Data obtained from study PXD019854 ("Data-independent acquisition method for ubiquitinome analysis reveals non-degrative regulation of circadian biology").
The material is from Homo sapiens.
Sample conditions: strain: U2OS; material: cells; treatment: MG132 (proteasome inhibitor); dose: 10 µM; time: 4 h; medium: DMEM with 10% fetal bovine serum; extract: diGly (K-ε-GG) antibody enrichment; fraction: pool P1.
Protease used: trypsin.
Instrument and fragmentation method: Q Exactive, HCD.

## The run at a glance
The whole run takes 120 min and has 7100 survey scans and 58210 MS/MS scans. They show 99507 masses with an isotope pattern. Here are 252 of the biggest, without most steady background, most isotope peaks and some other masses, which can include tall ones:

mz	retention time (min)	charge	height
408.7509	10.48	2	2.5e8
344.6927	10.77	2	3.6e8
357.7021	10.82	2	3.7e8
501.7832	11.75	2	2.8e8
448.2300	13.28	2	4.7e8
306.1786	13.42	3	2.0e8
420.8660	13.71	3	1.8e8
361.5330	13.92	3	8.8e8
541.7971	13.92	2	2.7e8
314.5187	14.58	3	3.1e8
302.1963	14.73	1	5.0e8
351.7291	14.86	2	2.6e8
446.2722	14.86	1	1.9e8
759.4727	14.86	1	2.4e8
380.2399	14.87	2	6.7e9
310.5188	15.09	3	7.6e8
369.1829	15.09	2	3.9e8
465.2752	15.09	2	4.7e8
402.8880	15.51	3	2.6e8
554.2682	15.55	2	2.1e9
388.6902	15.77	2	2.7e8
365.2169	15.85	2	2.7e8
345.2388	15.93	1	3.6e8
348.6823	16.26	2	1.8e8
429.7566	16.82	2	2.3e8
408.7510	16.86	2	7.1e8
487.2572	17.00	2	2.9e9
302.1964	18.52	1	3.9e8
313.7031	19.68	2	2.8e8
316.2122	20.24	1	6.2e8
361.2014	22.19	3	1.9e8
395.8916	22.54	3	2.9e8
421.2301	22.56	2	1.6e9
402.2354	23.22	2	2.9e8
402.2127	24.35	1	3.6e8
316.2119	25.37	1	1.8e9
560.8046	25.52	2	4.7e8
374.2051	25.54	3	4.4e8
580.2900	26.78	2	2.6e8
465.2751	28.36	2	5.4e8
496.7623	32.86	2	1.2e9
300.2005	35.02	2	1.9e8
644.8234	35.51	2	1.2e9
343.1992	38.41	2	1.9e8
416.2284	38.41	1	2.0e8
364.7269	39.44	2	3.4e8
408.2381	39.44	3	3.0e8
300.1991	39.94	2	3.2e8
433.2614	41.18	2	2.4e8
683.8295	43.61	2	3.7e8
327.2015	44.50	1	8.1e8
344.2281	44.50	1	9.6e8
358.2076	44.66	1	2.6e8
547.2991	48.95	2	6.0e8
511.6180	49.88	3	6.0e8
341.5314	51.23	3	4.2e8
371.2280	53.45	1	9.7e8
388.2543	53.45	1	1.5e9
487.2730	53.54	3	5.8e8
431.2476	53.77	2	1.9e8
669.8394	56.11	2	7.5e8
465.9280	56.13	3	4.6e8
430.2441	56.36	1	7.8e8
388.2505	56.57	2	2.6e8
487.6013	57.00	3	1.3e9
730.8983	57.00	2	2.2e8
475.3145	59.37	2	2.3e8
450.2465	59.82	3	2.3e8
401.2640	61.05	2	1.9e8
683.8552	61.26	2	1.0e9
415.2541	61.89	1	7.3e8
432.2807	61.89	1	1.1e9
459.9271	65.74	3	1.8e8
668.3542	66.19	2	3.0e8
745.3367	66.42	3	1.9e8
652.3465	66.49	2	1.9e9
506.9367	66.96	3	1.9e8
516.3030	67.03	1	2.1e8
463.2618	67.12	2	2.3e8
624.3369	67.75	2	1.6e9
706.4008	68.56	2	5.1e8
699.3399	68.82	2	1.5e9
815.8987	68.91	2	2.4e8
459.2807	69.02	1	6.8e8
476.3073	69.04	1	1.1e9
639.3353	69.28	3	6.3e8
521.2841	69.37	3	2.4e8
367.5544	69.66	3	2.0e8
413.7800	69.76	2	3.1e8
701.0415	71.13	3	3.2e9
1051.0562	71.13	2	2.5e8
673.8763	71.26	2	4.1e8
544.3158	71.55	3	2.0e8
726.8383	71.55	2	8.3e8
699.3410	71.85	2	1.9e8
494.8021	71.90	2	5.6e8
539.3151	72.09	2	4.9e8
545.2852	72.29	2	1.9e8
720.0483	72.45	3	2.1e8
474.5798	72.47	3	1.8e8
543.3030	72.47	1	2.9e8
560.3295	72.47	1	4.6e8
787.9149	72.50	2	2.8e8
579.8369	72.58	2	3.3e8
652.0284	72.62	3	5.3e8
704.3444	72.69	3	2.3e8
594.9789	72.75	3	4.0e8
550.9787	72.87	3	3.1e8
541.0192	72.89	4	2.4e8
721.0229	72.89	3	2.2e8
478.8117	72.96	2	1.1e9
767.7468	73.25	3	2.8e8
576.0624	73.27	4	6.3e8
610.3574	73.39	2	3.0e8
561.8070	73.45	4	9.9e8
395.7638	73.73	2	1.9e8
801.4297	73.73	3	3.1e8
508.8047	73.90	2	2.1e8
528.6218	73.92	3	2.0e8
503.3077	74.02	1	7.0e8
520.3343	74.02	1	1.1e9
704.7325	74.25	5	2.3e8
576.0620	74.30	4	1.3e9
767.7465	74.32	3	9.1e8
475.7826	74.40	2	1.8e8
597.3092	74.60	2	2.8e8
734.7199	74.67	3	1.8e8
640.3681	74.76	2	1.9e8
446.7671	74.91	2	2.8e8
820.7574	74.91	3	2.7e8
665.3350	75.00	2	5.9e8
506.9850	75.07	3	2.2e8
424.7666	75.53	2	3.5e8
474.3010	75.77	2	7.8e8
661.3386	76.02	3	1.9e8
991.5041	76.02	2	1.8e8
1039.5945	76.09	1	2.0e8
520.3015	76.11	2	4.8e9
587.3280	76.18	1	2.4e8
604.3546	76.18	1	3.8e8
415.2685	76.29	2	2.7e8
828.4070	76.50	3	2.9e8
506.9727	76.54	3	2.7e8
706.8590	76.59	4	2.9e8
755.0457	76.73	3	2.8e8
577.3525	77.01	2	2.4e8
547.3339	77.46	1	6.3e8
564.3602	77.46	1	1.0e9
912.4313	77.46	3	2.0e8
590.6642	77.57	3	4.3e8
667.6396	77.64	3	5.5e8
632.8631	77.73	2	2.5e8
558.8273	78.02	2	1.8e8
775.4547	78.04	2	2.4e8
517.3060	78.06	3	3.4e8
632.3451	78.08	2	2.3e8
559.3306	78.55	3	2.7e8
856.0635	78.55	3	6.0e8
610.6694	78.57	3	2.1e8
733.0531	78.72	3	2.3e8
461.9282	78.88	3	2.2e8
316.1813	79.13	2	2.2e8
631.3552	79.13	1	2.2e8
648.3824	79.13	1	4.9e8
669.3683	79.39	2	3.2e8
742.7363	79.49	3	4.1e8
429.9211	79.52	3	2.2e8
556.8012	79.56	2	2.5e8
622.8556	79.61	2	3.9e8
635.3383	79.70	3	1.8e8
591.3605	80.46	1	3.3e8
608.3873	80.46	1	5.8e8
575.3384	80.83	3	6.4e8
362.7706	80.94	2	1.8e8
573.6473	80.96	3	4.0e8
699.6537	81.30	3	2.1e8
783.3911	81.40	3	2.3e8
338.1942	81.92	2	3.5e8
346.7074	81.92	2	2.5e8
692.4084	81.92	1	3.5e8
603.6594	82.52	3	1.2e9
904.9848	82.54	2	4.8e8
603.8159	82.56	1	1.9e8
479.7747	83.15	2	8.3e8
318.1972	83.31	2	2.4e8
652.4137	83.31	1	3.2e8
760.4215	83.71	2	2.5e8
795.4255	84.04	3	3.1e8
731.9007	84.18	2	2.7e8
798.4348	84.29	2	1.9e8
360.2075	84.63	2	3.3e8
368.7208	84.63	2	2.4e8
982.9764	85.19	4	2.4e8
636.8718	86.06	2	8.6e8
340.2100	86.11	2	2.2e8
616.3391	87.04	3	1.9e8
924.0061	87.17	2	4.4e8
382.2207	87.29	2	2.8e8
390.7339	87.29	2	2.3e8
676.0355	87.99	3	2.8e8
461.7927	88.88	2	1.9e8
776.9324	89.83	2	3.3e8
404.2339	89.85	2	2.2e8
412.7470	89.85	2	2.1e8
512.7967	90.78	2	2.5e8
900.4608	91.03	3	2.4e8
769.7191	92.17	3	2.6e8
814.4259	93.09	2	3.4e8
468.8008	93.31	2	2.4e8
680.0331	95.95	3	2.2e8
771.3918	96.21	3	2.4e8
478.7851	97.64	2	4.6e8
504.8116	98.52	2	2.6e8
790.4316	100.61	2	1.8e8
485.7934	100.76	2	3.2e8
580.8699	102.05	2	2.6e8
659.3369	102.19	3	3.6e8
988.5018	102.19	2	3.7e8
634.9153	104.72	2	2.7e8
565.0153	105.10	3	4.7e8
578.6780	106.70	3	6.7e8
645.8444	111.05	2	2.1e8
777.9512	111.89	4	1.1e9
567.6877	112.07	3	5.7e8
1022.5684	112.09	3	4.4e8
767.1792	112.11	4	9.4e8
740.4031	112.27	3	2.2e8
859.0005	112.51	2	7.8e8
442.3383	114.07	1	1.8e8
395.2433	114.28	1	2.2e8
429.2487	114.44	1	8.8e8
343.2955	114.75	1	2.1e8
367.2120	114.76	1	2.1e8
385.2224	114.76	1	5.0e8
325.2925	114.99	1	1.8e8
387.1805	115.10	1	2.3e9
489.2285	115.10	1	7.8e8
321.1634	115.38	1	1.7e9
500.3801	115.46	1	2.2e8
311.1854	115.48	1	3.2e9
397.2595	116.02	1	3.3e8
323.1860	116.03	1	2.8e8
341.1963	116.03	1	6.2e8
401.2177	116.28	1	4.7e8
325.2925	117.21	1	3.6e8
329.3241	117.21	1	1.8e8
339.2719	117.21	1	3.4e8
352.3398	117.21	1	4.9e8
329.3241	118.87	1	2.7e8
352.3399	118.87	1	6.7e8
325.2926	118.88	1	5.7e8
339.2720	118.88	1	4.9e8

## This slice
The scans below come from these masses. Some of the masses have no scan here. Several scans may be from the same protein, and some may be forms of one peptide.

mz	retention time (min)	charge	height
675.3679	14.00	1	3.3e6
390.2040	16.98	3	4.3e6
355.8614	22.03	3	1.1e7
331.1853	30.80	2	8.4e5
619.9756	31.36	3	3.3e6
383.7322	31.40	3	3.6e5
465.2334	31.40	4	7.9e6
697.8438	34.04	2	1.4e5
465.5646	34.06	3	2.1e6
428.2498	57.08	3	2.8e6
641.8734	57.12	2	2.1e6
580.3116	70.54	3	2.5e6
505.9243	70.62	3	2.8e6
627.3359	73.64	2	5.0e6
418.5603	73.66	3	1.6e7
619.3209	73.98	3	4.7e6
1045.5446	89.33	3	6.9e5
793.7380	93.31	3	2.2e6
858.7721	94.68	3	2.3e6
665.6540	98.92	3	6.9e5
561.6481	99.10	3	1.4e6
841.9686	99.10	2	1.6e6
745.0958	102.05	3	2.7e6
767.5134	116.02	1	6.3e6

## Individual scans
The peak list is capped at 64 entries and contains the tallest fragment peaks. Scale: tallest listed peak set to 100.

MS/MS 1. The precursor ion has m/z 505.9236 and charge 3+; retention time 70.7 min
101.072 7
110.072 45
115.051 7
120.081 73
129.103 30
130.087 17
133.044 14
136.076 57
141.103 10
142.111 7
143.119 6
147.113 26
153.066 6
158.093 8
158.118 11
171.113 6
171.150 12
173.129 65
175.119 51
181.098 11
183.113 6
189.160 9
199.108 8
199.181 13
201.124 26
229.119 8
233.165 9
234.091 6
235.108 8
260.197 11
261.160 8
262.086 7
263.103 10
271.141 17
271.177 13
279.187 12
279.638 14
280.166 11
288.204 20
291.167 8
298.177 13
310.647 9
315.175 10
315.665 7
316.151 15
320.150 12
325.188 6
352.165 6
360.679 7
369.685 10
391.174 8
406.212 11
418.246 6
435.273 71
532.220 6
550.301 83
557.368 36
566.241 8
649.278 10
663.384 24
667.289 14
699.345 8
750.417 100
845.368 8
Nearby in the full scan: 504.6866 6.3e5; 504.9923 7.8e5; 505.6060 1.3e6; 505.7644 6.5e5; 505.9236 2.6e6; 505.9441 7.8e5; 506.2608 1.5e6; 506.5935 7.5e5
Ranked matches:
* YK[GG]C[Carbamidomethyl]TVSLDFIR, 0.90
From: Origin recognition complex subunit 5 (ORC5, O43913)
Annotation: 175.12: y1, 288.20: y2, 435.27: y3, 550.30: y4, 663.38: y5, 750.42: y6, 406.21: b2, 566.24: b3, 667.29: b4, 158.09: y1-17, 271.18: y2-17, 418.25: y3-17, 649.28: b4-18, 173.13: int(TV-28), 183.11: int(TV-18), 201.12: int(TV), 229.12: int(LD), 233.17: int(FI-28), 234.09: int(C[Carbamidomethyl]T-28), 235.11: int(DF-28), 261.16: int(FI), 262.09: int(C[Carbamidomethyl]T), 263.10: int(DF), 316.15: int(SLD), 120.08: immonium F, 133.04: immonium C(cam), 136.08: immonium Y

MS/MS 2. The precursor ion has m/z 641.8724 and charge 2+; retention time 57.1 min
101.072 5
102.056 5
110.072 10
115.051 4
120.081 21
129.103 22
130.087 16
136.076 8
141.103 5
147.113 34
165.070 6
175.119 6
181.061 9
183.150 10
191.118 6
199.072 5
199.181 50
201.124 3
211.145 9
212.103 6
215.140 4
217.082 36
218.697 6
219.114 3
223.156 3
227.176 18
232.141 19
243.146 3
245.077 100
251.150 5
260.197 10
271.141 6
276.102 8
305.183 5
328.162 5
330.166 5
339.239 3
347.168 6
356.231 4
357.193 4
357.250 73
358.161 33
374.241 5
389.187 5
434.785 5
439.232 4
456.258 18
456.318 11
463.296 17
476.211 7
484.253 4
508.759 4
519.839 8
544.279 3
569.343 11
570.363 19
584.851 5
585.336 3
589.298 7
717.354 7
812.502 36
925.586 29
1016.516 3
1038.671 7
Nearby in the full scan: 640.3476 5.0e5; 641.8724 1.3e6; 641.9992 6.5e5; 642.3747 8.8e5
Ranked matches:
* DEIIK[GG]NVPLK, 0.99
From: Cytoplasmic FMR1-interacting protein 1 (CYFIP1, Q7L576) (or a close relative)
Annotation: 147.11: y1, 260.20: y2, 357.25: y3, 456.32: y4, 570.36: y5, 812.50: y6, 925.59: y7, 463.30: y7(2+), 1038.67: y8, 519.84: y8(2+), 245.08: b2, 358.16: b3, 357.19: b5(2+), 129.10: y1-18, 130.09: y1-17, 339.24: y3-18, 217.08: a2, 330.17: a3, 183.15: int(PL-28), 199.18: int(II-28), 211.15: int(PL), 227.18: int(II), 356.23: int(IK[GG]), 456.26: int(K[GG]NV), 569.34: int(IK[GG]NV), 102.06: immonium E

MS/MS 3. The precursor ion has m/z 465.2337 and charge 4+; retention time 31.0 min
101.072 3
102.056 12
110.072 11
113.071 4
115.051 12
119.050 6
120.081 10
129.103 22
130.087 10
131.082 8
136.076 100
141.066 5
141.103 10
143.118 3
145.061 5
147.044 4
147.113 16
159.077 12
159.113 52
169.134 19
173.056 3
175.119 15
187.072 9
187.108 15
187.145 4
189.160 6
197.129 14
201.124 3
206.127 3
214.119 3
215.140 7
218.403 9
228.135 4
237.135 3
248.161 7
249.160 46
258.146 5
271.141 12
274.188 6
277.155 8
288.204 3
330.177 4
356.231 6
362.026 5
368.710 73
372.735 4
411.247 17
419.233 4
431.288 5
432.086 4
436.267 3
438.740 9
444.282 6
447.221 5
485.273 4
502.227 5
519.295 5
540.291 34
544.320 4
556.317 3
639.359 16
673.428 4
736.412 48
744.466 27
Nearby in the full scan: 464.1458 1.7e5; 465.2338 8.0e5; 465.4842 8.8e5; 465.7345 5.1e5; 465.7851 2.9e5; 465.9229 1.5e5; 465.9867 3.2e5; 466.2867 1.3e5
Ranked matches:
* YLK[GG]SGDGEGTPVEHVR, 0.99
From: Cytoplasmic FMR1-interacting protein 1 (CYFIP1, Q7L576)
Annotation: 175.12: y1, 274.19: y2, 411.25: y3, 206.13: y3(2+), 540.29: y4, 639.36: y5, 736.41: y6, 368.71: y6(2+), 419.23: y7(2+), 277.16: b2, 519.30: b3, 438.74: y8-18(2+), 502.23: b9-18(2+), 249.16: a2, 131.08: int(GT-28), 141.07: int(GT-18), 145.06: int(SG), 159.08: int(GT), 169.13: int(PV-28), 173.06: int(GD), 187.07: int(GE), 197.13: int(PV), 237.14: int(HV), 330.18: int(K[GG]S), 356.23: int(LK[GG]), 102.06: immonium E, 110.07: immonium H, 136.08: immonium Y

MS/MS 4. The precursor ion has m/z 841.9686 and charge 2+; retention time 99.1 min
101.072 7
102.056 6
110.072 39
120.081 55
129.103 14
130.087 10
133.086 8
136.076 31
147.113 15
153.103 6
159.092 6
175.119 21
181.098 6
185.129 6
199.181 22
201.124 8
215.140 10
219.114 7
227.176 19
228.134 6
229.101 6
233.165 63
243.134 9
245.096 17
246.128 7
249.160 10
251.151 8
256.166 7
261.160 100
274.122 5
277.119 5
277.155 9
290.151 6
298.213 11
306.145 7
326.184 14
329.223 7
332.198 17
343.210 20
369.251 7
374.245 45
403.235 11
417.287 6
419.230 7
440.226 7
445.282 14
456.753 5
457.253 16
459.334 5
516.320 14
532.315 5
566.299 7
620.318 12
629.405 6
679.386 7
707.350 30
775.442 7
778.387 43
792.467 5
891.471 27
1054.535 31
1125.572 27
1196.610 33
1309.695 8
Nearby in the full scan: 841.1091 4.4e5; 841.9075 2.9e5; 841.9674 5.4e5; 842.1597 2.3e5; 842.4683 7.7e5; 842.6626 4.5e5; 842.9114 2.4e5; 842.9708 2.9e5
Ranked matches:
* FILIAAYLASYNPAR, 0.99
From: Origin recognition complex subunit 5 (ORC5, O43913)
Annotation: 175.12: y1, 343.21: y3, 457.25: y4, 620.32: y5, 707.35: y6, 778.39: y7, 891.47: y8, 1054.54: y9, 1125.57: y10, 1196.61: y11, 1309.70: y12, 261.16: b2, 374.25: b3, 629.41: b6, 792.47: b7, 326.18: y3-17, 440.23: y4-17, 233.17: a2, 185.13: int(IA), 199.18: int(IL-28), 227.18: int(IL), 249.16: int(YL-28), 256.17: int(IAA), 277.16: int(YL), 298.21: int(LIA), 306.15: int(AAY), 369.25: int(LIAA), 419.23: int(IAAY), 120.08: immonium F, 136.08: immonium Y

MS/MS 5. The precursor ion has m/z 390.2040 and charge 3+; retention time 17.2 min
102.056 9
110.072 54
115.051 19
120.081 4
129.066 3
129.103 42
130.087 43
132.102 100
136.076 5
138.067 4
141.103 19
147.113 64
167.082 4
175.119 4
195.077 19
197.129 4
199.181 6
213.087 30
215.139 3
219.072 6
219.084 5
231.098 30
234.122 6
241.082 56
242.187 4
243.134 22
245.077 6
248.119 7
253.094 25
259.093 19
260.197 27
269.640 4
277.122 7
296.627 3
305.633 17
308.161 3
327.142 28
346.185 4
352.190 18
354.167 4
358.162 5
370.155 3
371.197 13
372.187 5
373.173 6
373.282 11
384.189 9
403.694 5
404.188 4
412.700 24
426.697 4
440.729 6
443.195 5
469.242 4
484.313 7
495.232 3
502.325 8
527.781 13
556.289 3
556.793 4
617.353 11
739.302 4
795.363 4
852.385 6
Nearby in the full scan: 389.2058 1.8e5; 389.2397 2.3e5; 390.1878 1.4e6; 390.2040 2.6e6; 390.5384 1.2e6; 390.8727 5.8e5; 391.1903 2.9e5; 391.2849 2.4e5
Ranked matches:
* HDGK[GG]DEIIK, 0.99
From: Cytoplasmic FMR1-interacting protein 1 (CYFIP1, Q7L576)
Annotation: 147.11: y1, 260.20: y2, 373.28: y3, 502.33: y4, 617.35: y5, 253.09: b2, 129.10: y1-18, 130.09: y1-17, 242.19: y2-18, 484.31: y4-18, 358.16: int(DEI), 102.06: immonium E, 110.07: immonium H

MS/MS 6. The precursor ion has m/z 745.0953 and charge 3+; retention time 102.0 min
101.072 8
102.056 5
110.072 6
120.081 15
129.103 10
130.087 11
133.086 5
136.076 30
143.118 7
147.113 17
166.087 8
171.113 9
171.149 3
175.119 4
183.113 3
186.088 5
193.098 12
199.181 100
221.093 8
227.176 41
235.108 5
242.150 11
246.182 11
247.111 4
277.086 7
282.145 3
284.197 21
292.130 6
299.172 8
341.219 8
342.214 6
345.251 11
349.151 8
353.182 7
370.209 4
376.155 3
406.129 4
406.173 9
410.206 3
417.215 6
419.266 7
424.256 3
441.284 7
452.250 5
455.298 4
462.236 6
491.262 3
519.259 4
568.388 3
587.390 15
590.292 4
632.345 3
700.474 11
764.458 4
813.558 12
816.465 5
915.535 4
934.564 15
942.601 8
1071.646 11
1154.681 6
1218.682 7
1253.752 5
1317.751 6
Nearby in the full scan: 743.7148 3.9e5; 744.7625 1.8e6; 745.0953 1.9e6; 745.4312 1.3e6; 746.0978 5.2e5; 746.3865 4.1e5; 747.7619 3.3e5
Ranked matches:
* LLGYQGIAVVM[Oxidation]EELLK[GG]VVK picked at isotope +1, 0.99
From: Cytoplasmic FMR1-interacting protein 1 (CYFIP1, Q7L576)
Annotation: 147.11: y1, 246.18: y2, 345.25: y3, 587.39: y4, 700.47: y5, 813.56: y6, 942.60: y7, 1071.65: y8, 1218.68: y9, 1317.75: y10, 227.18: b2, 284.20: b3, 632.35: b6, 816.47: b8, 915.54: b9, 129.10: y1-18, 130.09: y1-17, 1154.68: y9-64, 1253.75: y10-64, 199.18: a2, 143.12: int(LG-28), 171.11: int(LG), 186.09: int(QG), 193.10: int(GY-28), 221.09: int(GY), 242.15: int(GIA), 247.11: int(VM[Oxidation]), 277.09: int(M[Oxidation]E), 292.13: int(YQ), 299.17: int(QGI), 341.22: int(GIAV), 342.21: int(K[GG]V), 349.15: int(GYQ), 370.21: int(QGIA), 376.16: int(VM[Oxidation]E), 406.13: int(M[Oxidation]EE), 406.17: int(GYQG), 417.22: int(AVVM[Oxidation]), 441.28: int(K[GG]VV), 455.30: int(LK[GG]V), 462.24: int(LGYQ), 568.39: int(LLK[GG]V), 101.07: immonium Q, 102.06: immonium E, 136.08: immonium Y

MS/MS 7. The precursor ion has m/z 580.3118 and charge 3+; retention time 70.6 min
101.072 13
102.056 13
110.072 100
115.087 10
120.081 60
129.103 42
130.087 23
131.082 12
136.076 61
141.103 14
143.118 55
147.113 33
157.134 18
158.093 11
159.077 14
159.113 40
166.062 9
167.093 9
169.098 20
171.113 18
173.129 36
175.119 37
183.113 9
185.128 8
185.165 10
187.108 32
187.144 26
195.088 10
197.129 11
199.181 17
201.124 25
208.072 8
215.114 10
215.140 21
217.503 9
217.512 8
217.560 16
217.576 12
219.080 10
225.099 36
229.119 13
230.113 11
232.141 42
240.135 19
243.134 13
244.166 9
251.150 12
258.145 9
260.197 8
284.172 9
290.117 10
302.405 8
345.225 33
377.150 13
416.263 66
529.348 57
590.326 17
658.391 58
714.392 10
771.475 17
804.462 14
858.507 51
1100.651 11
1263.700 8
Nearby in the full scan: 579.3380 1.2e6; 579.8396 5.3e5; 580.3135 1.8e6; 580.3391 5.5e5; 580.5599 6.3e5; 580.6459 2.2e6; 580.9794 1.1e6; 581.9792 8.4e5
Ranked matches:
* VSAAM[Oxidation]YK[GG]SLELAIGR, 0.99
From: Cytoplasmic FMR1-interacting protein 1 (CYFIP1, Q7L576)
Annotation: 175.12: y1, 232.14: y2, 345.23: y3, 416.26: y4, 529.35: y5, 658.39: y6, 771.48: y7, 858.51: y8, 1100.65: y9, 1263.70: y10, 187.11: b2, 258.15: b3, 158.09: y1-17, 215.11: y2-17, 169.10: b2-18, 240.14: b3-18, 159.11: a2, 131.08: int(SA-28), 143.12: int(IG-28), 157.13: int(LA-28), 159.08: int(SA), 171.11: int(IG), 173.13: int(SL-28), 183.11: int(SL-18), 185.13: int(LA), 201.12: int(SL), 215.14: int(LE-28), 219.08: int(AM[Oxidation]), 230.11: int(SAA), 243.13: int(LE), 290.12: int(AAM[Oxidation]), 377.15: int(SAAM[Oxidation]), 102.06: immonium E, 136.08: immonium Y

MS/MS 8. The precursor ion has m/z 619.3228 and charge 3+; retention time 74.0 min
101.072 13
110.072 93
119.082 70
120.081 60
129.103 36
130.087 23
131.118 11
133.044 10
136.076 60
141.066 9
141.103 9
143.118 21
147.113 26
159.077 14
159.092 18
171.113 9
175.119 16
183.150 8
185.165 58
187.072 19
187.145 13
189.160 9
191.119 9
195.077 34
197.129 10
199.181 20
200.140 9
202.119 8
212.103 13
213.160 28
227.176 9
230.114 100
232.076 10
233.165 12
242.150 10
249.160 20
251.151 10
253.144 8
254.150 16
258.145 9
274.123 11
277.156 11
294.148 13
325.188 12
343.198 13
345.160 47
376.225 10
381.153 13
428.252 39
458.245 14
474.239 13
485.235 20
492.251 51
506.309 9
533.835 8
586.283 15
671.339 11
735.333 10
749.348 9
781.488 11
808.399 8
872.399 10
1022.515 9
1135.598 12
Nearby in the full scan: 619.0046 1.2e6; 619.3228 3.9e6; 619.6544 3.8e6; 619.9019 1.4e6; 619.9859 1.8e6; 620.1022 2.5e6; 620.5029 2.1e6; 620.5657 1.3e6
Ranked matches:
* TQLC[Carbamidomethyl]ALLLAHGADPTM[Oxidation]K, 0.90
From: Poly [ADP-ribose] polymerase tankyrase-1 (TNKS, O95271)
Annotation: 147.11: y1, 294.15: y2, 492.25: y4, 735.33: y7, 872.40: y8, 230.11: b2, 343.20: b3, 129.10: y1-18, 130.09: y1-17, 428.25: y4-64, 474.24: y4-18, 671.34: y7-64, 808.40: y8-64, 212.10: b2-18, 325.19: b3-18, 202.12: a2, 345.16: int(LC[Carbamidomethyl]A), 381.15: int(HGAD), 458.25: int(LC[Carbamidomethyl]AL), 101.07: immonium Q, 110.07: immonium H, 133.04: immonium C(cam)

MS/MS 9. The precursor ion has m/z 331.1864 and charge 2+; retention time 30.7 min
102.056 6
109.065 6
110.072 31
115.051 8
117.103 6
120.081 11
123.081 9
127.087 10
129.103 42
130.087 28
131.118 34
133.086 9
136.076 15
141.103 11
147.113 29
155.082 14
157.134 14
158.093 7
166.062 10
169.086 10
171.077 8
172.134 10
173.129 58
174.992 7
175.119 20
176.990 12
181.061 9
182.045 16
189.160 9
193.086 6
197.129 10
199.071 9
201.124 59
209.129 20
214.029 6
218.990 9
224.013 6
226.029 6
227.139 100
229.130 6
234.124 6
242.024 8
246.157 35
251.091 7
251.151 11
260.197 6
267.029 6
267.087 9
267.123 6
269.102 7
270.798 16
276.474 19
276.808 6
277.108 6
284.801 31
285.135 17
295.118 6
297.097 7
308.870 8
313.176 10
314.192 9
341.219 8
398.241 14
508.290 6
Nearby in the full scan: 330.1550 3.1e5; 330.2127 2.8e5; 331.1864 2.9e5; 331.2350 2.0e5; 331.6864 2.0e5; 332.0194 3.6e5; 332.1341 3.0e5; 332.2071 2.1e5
Ranked matches: no confident match

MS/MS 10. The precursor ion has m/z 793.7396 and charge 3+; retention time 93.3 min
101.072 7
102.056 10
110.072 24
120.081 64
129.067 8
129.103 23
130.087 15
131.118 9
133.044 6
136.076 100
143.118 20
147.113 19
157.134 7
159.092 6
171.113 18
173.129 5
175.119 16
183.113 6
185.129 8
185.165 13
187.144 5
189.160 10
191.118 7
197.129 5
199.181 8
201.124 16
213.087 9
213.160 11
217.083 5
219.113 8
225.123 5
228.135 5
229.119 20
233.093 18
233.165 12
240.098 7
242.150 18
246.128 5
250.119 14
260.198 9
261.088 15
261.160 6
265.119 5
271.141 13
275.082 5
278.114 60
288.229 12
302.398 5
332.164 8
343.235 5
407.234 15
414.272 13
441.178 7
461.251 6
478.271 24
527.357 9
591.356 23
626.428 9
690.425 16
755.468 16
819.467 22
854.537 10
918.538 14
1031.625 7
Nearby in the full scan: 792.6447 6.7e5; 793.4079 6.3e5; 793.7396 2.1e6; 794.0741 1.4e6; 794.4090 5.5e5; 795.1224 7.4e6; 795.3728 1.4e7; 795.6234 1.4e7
Ranked matches:
* YNYTSEEK[GG]FALVEVIAM[Oxidation]IK picked at isotope +1, 0.99
From: Cytoplasmic FMR1-interacting protein 1 (CYFIP1, Q7L576)
Annotation: 147.11: y1, 260.20: y2, 407.23: y3, 478.27: y4, 591.36: y5, 690.43: y6, 819.47: y7, 918.54: y8, 1031.63: y9, 278.11: b2, 441.18: b3, 129.10: y1-18, 130.09: y1-17, 343.24: y3-64, 414.27: y4-64, 527.36: y5-64, 626.43: y6-64, 755.47: y7-64, 854.54: y8-64, 261.09: b2-17, 250.12: a2, 157.13: int(AL-28), 185.13: int(AL), 185.17: int(LV-28), 191.12: int(FA-28), 201.12: int(VE-28), 213.16: int(LV), 217.08: int(SE), 219.11: int(FA), 229.12: int(VE), 265.12: int(YT), 332.16: int(IAM[Oxidation]), 461.25: int(K[GG]FA), 102.06: immonium E, 120.08: immonium F, 136.08: immonium Y

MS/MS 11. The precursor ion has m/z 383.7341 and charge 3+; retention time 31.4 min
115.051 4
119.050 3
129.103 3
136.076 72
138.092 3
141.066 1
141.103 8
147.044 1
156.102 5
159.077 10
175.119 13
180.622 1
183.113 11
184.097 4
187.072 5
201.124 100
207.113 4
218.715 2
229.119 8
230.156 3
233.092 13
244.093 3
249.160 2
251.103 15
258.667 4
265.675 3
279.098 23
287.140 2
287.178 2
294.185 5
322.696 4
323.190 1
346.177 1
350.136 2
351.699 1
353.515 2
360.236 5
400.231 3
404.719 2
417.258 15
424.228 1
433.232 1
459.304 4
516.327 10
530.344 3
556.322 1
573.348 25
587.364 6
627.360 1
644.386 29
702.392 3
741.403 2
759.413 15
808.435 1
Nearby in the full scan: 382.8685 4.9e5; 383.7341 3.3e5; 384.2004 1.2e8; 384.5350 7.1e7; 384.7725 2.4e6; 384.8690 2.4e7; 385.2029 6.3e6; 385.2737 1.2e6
Ranked matches: unidentified

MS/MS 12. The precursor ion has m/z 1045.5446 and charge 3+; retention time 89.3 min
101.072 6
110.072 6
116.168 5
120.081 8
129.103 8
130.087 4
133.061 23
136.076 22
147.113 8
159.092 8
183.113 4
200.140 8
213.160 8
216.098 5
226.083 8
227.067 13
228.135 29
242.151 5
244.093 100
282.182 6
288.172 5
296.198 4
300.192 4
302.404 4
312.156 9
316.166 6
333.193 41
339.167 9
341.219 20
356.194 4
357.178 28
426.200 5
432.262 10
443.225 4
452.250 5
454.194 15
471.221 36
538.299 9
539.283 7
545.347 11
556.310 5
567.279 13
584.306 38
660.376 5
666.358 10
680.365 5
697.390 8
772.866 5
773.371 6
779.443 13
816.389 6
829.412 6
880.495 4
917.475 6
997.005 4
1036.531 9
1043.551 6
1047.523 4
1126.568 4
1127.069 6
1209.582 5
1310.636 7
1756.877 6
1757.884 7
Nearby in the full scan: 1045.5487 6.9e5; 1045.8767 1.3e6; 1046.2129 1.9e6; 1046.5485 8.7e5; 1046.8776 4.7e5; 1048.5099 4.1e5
Ranked matches:
* DQLNIIVSYPPTK[GG]QLTYEEQDLVWK, 0.99
From: Phosphatidylinositol 3-kinase catalytic subunit type 3 (PIK3C3, Q8NEB9)
Annotation: 147.11: y1, 333.19: y2, 432.26: y3, 545.35: y4, 660.38: y5, 917.48: y7, 1209.58: y9, 1310.64: y10, 1126.57: y17(2+), 244.09: b2, 357.18: b3, 471.22: b4, 584.31: b5, 697.39: b6, 129.10: y1-18, 130.09: y1-17, 316.17: y2-17, 226.08: b2-18, 227.07: b2-17, 339.17: b3-18, 454.19: b4-17, 567.28: b5-17, 680.37: b6-17, 216.10: a2, 443.23: a4, 556.31: a5, 200.14: int(LN-28), 213.16: int(IV), 228.14: int(LN), 242.15: int(QL), 282.18: int(IVS-18), 300.19: int(IVS), 341.22: int(LNI), 356.19: int(QLN), 538.30: int(PPTK[GG]), 666.36: int(PPTK[GG]Q), 779.44: int(PPTK[GG]QL), 101.07: immonium Q, 136.08: immonium Y, 159.09: immonium W, 1127.07: y17(2+)+i

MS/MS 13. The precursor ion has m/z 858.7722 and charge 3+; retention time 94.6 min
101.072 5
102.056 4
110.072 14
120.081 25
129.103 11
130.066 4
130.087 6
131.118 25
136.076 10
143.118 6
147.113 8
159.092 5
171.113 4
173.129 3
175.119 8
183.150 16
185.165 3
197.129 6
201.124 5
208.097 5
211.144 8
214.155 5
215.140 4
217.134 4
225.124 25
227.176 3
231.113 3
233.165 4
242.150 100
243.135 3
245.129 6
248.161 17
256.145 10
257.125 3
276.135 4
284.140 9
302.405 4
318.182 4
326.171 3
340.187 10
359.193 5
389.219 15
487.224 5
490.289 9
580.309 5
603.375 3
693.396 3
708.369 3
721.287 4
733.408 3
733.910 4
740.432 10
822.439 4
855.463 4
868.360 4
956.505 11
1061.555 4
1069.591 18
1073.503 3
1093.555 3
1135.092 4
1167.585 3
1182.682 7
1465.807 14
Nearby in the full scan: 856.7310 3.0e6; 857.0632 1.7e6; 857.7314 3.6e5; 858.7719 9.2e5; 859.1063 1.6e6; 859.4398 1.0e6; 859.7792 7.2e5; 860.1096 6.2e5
Ranked matches:
* IQFPIEM[Oxidation]SM[Oxidation]PWILTDHILETK, 0.99
From: Cytoplasmic FMR1-interacting protein 1 (CYFIP1, Q7L576) (or a close relative)
Annotation: 147.11: y1, 248.16: y2, 490.29: y4, 603.38: y5, 740.43: y6, 855.46: y7, 956.51: y8, 1069.59: y9, 1182.68: y10, 1465.81: y12, 733.41: y12(2+), 1093.56: y18(2+), 242.15: b2, 389.22: b3, 129.10: y1-18, 130.09: y1-17, 359.19: y3-18, 1061.56: y18-64(2+), 225.12: b2-17, 214.16: a2, 183.15: int(PI-28), 197.13: int(LT-18), 211.14: int(PI), 215.14: int(LT), 217.13: int(FP-28), 227.18: int(IL), 243.14: int(IE), 245.13: int(FP), 256.15: int(PW-28), 276.14: int(QF), 284.14: int(PW), 340.19: int(PIE), 487.22: int(PIEM[Oxidation]), 721.29: int(PIEM[Oxidation]SM[Oxidation]), 101.07: immonium Q, 102.06: immonium E, 110.07: immonium H, 120.08: immonium F, 159.09: immonium W, 733.91: y12(2+)+i

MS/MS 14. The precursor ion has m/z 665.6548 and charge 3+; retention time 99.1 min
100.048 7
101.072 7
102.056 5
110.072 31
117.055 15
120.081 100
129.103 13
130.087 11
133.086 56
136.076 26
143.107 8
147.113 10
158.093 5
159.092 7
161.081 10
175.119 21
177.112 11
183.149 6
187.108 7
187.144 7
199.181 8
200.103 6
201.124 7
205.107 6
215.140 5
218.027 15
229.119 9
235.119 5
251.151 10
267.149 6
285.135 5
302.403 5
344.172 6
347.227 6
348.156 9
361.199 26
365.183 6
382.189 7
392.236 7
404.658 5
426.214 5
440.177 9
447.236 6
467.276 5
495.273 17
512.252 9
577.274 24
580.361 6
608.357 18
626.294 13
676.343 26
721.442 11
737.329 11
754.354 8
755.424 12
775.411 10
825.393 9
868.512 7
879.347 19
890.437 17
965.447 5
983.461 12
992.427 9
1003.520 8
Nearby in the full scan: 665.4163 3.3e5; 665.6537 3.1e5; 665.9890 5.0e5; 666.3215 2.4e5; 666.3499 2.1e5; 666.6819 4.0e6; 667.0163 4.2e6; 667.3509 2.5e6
Ranked matches:
* M[Oxidation]DFHFNALLDVVSEWR, 0.99
From: Lysine-specific histone demethylase 2 (KDM1B, Q8NB78)
Annotation: 175.12: y1, 361.20: y2, 577.27: y4, 676.34: y5, 775.41: y6, 890.44: y7, 1003.52: y8, 404.66: b6(2+), 879.35: b7, 440.18: b7(2+), 992.43: b8, 158.09: y1-17, 344.17: y2-17, 187.11: int(VS), 201.12: int(LD-28), 229.12: int(LD), 285.14: int(FH), 102.06: immonium E, 110.07: immonium H, 120.08: immonium F, 159.09: immonium W

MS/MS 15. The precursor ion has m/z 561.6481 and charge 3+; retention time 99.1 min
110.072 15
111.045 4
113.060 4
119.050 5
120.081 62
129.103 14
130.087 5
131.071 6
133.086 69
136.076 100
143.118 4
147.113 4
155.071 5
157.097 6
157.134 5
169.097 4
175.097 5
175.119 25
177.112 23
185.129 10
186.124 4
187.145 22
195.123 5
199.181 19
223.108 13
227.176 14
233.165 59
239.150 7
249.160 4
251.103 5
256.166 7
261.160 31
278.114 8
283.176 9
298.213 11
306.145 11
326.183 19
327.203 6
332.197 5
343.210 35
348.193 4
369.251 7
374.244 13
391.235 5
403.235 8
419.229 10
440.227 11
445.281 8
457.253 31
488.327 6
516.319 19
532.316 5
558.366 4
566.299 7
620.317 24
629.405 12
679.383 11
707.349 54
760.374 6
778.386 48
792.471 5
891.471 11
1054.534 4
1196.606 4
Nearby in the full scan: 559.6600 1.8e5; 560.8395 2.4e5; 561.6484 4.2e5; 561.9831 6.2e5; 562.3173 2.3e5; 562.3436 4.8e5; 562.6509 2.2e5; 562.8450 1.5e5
Same neutral mass as scan 4, at another charge and at about the same time. Recurring here: scan 4's y3, y4, y5, y6, y7, y8, y9 and y11.
Ranked matches:
* FILIAAYLASYNPAR, 0.99
From: Origin recognition complex subunit 5 (ORC5, O43913)
Annotation: 175.12: y1, 343.21: y3, 457.25: y4, 620.32: y5, 707.35: y6, 778.39: y7, 891.47: y8, 1054.53: y9, 1196.61: y11, 261.16: b2, 374.24: b3, 558.37: b5, 629.41: b6, 792.47: b7, 326.18: y3-17, 440.23: y4-17, 760.37: y7-18, 233.17: a2, 157.13: int(IA-28), 169.10: int(PA), 185.13: int(IA), 199.18: int(IL-28), 223.11: int(SY-28), 227.18: int(IL), 251.10: int(SY), 256.17: int(IAA), 278.11: int(YN), 298.21: int(LIA), 306.15: int(AAY), 348.19: int(AYL), 369.25: int(LIAA), 419.23: int(IAAY), 120.08: immonium F, 136.08: immonium Y

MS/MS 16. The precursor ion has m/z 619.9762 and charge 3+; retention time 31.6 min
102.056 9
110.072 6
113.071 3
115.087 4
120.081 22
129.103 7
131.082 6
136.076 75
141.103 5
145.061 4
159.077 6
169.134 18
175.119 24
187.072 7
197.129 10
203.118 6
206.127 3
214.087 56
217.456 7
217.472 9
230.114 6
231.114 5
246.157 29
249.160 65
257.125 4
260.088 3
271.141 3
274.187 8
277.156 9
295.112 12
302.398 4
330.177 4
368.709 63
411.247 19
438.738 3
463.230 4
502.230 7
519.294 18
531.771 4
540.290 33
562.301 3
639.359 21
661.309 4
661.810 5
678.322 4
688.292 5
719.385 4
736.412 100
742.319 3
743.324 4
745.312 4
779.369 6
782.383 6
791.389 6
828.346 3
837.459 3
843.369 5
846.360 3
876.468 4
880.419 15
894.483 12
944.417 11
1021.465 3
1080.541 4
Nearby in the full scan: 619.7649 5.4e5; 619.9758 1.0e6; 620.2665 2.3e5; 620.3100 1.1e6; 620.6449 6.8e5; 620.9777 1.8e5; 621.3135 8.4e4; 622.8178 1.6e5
The same neutral mass as scan 3, at another charge. Recurring here: scan 3's y1, y2, y3, y3(2+), y4, y5, y6 and y6(2+).
Ranked matches:
* YLK[GG]SGDGEGTPVEHVR, 0.99
From: Cytoplasmic FMR1-interacting protein 1 (CYFIP1, Q7L576)
Annotation: 175.12: y1, 274.19: y2, 411.25: y3, 206.13: y3(2+), 540.29: y4, 639.36: y5, 736.41: y6, 368.71: y6(2+), 837.46: y7, 894.48: y8, 1080.54: y10, 791.39: y14(2+), 277.16: b2, 519.29: b3, 1021.47: b9, 719.39: y6-17, 876.47: y8-18, 438.74: y8-18(2+), 531.77: y10-18(2+), 661.31: y13-18(2+), 661.81: y13-17(2+), 782.38: y14-18(2+), 502.23: b9-18(2+), 249.16: a2, 131.08: int(GT-28), 145.06: int(SG), 159.08: int(GT), 169.13: int(PV-28), 187.07: int(GE), 197.13: int(PV), 260.09: int(SGD), 330.18: int(K[GG]S), 463.23: int(PVEH), 562.30: int(PVEHV), 102.06: immonium E, 110.07: immonium H, 136.08: immonium Y

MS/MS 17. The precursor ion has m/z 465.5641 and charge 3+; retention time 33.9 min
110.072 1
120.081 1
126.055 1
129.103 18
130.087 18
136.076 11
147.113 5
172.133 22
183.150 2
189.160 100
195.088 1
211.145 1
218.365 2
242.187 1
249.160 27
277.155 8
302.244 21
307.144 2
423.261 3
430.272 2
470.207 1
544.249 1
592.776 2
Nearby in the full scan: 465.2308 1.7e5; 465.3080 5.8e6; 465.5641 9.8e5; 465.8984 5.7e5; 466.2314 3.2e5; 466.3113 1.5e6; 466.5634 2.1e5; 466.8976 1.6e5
Ranked matches:
* IPPPDK[GG]YYC[Carbamidomethyl]K, 0.99
From: Activity-dependent neuroprotector homeobox protein 2 (ADNP2, Q6IQ32)
Annotation: 147.11: y1, 307.14: y2, 470.21: y3, 544.25: y7(2+), 592.78: y8(2+), 211.15: b2, 129.10: y1-18, 130.09: y1-17, 183.15: a2, 136.08: immonium Y

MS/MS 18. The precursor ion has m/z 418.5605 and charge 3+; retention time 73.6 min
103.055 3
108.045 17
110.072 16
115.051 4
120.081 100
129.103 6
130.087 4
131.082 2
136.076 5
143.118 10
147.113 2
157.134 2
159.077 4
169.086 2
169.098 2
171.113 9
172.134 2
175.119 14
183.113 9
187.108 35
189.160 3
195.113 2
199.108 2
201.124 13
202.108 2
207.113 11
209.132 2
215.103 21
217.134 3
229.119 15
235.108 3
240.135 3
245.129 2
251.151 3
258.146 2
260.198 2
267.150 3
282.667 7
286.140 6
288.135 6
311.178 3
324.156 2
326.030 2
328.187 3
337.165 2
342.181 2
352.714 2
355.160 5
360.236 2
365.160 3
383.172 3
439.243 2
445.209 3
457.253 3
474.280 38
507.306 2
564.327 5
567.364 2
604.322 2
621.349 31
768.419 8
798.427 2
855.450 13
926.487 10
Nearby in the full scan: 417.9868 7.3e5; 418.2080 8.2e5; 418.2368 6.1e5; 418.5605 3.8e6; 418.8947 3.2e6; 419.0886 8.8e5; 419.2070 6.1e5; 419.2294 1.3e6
Ranked matches:
* IDVASFFGK[GG]R, 0.99
From: Activity-dependent neuroprotector homeobox protein 2 (ADNP2, Q6IQ32)
Annotation: 175.12: y1, 209.13: y2(2+), 474.28: y3, 621.35: y4, 311.18: y4(2+), 768.42: y5, 855.45: y6, 926.49: y7, 229.12: b2, 328.19: b3, 457.25: y3-17, 604.32: y4-17, 201.12: a2, 131.08: int(AS-28), 143.12: int(VA-28), 159.08: int(AS), 171.11: int(VA), 187.11: int(DV-28), 207.11: int(SF-28), 215.10: int(DV), 235.11: int(SF), 240.14: int(VAS-18), 258.15: int(VAS), 286.14: int(DVA), 120.08: immonium F

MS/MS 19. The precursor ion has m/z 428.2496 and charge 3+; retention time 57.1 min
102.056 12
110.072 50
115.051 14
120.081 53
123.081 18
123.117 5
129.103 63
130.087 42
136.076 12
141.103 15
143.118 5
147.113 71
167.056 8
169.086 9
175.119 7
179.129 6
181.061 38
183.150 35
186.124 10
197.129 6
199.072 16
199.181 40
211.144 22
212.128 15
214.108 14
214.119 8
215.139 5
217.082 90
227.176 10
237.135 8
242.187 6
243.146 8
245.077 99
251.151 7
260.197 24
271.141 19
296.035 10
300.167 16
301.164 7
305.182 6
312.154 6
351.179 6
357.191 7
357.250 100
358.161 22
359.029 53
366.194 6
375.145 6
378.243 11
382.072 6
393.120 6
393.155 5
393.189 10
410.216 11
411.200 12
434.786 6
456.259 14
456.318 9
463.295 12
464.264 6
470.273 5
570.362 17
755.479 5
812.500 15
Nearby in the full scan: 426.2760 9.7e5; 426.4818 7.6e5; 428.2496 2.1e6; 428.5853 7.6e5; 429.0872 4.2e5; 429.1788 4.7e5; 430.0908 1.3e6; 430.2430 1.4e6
Same neutral mass as scan 2, in a different charge state and at about the same time. The peaks in common include that scan's b3, y1, y2, y3, y4, y5, y6 and y7(2+).
Ranked matches:
* DEIIK[GG]NVPLK, 0.99
From: Cytoplasmic FMR1-interacting protein 1 (CYFIP1, Q7L576) (or a close relative)
Annotation: 147.11: y1, 260.20: y2, 357.25: y3, 179.13: y3(2+), 456.32: y4, 570.36: y5, 812.50: y6, 463.30: y7(2+), 245.08: b2, 358.16: b3, 129.10: y1-18, 130.09: y1-17, 242.19: y2-18, 217.08: a2, 183.15: int(PL-28), 186.12: int(NV-28), 197.13: int(VP), 199.18: int(II-28), 211.14: int(PL), 214.12: int(NV), 227.18: int(II), 357.19: int(K[GG]N), 456.26: int(K[GG]NV), 470.27: int(IK[GG]N), 102.06: immonium E

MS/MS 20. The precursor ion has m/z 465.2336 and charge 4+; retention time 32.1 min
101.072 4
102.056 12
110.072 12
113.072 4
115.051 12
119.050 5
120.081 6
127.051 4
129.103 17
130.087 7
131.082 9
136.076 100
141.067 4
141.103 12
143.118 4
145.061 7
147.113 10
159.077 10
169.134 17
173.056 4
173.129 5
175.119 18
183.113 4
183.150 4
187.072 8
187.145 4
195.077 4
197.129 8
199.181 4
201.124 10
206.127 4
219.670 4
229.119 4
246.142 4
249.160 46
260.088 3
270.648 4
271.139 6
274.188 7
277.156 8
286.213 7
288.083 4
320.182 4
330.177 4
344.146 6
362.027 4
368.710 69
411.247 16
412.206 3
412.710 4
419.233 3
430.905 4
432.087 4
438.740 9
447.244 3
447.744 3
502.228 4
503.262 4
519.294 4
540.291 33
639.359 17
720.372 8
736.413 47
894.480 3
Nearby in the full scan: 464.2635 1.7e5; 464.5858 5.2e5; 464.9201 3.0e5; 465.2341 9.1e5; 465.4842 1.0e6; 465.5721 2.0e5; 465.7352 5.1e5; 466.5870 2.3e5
Same precursor as scan 3. Shared peaks include that scan's y2, y3, y3(2+), y4, y5, y6, y6(2+) and y7(2+).
Ranked matches:
* YLK[GG]SGDGEGTPVEHVR, 0.99
From: Cytoplasmic FMR1-interacting protein 1 (CYFIP1, Q7L576)
Annotation: 175.12: y1, 274.19: y2, 411.25: y3, 206.13: y3(2+), 540.29: y4, 270.65: y4(2+), 639.36: y5, 320.18: y5(2+), 736.41: y6, 368.71: y6(2+), 246.14: y6(3+), 419.23: y7(2+), 894.48: y8, 447.74: y8(2+), 277.16: b2, 519.29: b3, 438.74: y8-18(2+), 503.26: y9-18(2+), 502.23: b9-18(2+), 249.16: a2, 127.05: int(SG-18), 131.08: int(GT-28), 141.07: int(GT-18), 145.06: int(SG), 159.08: int(GT), 169.13: int(PV-28), 173.06: int(GD), 187.07: int(GE), 197.13: int(PV), 201.12: int(VE-28), 229.12: int(VE), 260.09: int(SGD), 330.18: int(K[GG]S), 102.06: immonium E, 110.07: immonium H, 136.08: immonium Y

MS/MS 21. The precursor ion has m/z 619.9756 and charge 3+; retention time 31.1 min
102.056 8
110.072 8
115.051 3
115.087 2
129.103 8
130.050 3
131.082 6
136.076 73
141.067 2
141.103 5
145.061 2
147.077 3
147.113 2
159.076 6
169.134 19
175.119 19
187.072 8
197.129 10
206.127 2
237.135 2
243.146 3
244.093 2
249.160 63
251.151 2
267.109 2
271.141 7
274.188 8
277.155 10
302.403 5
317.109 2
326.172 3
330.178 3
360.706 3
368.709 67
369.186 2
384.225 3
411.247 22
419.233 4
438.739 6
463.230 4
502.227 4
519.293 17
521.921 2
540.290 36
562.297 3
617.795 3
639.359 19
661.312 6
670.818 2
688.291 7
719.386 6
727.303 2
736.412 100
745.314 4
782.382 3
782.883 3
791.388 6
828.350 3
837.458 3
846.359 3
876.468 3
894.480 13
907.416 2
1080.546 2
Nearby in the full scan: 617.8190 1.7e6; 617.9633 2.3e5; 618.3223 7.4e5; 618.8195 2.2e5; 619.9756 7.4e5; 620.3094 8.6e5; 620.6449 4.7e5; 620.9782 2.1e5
The same neutral mass as scan 20, at another charge. Recurring here: that scan's y3, y3(2+), y4, y5, y6, y6(2+), y7(2+) and y8.
Ranked matches:
* YLK[GG]SGDGEGTPVEHVR, 0.99
From: Cytoplasmic FMR1-interacting protein 1 (CYFIP1, Q7L576)
Annotation: 175.12: y1, 274.19: y2, 411.25: y3, 206.13: y3(2+), 540.29: y4, 639.36: y5, 736.41: y6, 368.71: y6(2+), 837.46: y7, 419.23: y7(2+), 894.48: y8, 1080.55: y10, 791.39: y14(2+), 277.16: b2, 519.29: b3, 719.39: y6-17, 876.47: y8-18, 438.74: y8-18(2+), 617.80: y12-18(2+), 661.31: y13-18(2+), 782.38: y14-18(2+), 502.23: b9-18(2+), 249.16: a2, 131.08: int(GT-28), 141.07: int(GT-18), 145.06: int(SG), 159.08: int(GT), 169.13: int(PV-28), 187.07: int(GE), 197.13: int(PV), 237.14: int(HV), 244.09: int(GEG), 267.11: int(EH), 317.11: int(SGDG), 326.17: int(PVE), 330.18: int(K[GG]S), 463.23: int(PVEH), 562.30: int(PVEHV), 102.06: immonium E, 110.07: immonium H, 136.08: immonium Y, 782.88: y14-18(2+)+i

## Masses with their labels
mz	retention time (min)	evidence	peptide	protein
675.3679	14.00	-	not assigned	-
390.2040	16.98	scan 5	HDGK[GG]DEIIK	CYFIP1
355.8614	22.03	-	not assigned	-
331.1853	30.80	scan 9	not assigned	-
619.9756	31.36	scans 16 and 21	YLK[GG]SGDGEGTPVEHVR	CYFIP1
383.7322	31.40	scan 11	not assigned	-
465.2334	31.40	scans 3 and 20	YLK[GG]SGDGEGTPVEHVR	CYFIP1
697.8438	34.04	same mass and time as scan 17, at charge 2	IPPPDK[GG]YYC[Carbamidomethyl]K	ADNP2
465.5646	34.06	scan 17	IPPPDK[GG]YYC[Carbamidomethyl]K	ADNP2
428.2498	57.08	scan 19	DEIIK[GG]NVPLK	CYFIP1 (or a close relative)
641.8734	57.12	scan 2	DEIIK[GG]NVPLK	CYFIP1 (or a close relative)
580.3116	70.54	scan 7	VSAAM[Oxidation]YK[GG]SLELAIGR	CYFIP1
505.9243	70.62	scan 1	YK[GG]C[Carbamidomethyl]TVSLDFIR	ORC5
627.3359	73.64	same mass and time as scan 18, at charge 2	IDVASFFGK[GG]R	ADNP2
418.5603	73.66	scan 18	IDVASFFGK[GG]R	ADNP2
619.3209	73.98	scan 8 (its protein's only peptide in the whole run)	TQLC[Carbamidomethyl]ALLLAHGADPTM[Oxidation]K	TNKS (rests on one peptide)
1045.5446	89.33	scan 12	DQLNIIVSYPPTK[GG]QLTYEEQDLVWK	PIK3C3
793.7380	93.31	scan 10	YNYTSEEK[GG]FALVEVIAM[Oxidation]IK picked at isotope +1	CYFIP1
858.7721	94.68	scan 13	IQFPIEM[Oxidation]SM[Oxidation]PWILTDHILETK	CYFIP1 (or a close relative)
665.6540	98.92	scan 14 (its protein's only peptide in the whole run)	M[Oxidation]DFHFNALLDVVSEWR	KDM1B (rests on one peptide)
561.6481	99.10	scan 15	FILIAAYLASYNPAR	ORC5
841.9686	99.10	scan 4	FILIAAYLASYNPAR	ORC5
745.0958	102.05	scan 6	LLGYQGIAVVM[Oxidation]EELLK[GG]VVK picked at isotope +1	CYFIP1
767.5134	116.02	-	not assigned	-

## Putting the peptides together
- Scans 1, 4 and 15: 2 peptides of Origin recognition complex subunit 5 (ORC5, O43913). These scans cover residues 308-322 and 407-417 of its 435 residues.
- Scans 2, 3, 5, 6, 7, 10, 13, 16, 19, 20 and 21: 7 peptides of Cytoplasmic FMR1-interacting protein 1 (CYFIP1, Q7L576). These scans cover residues 441-459, 636-656, 772-786, 920-938, 1189-1202 and 1225-1240 of its 1253 residues. 2 of the peptides could also come from a close relative.
- Scans 17 and 18: 2 peptides of Activity-dependent neuroprotector homeobox protein 2 (ADNP2, Q6IQ32). These scans cover residues 209-218 and 1085-1094 of its 1131 residues.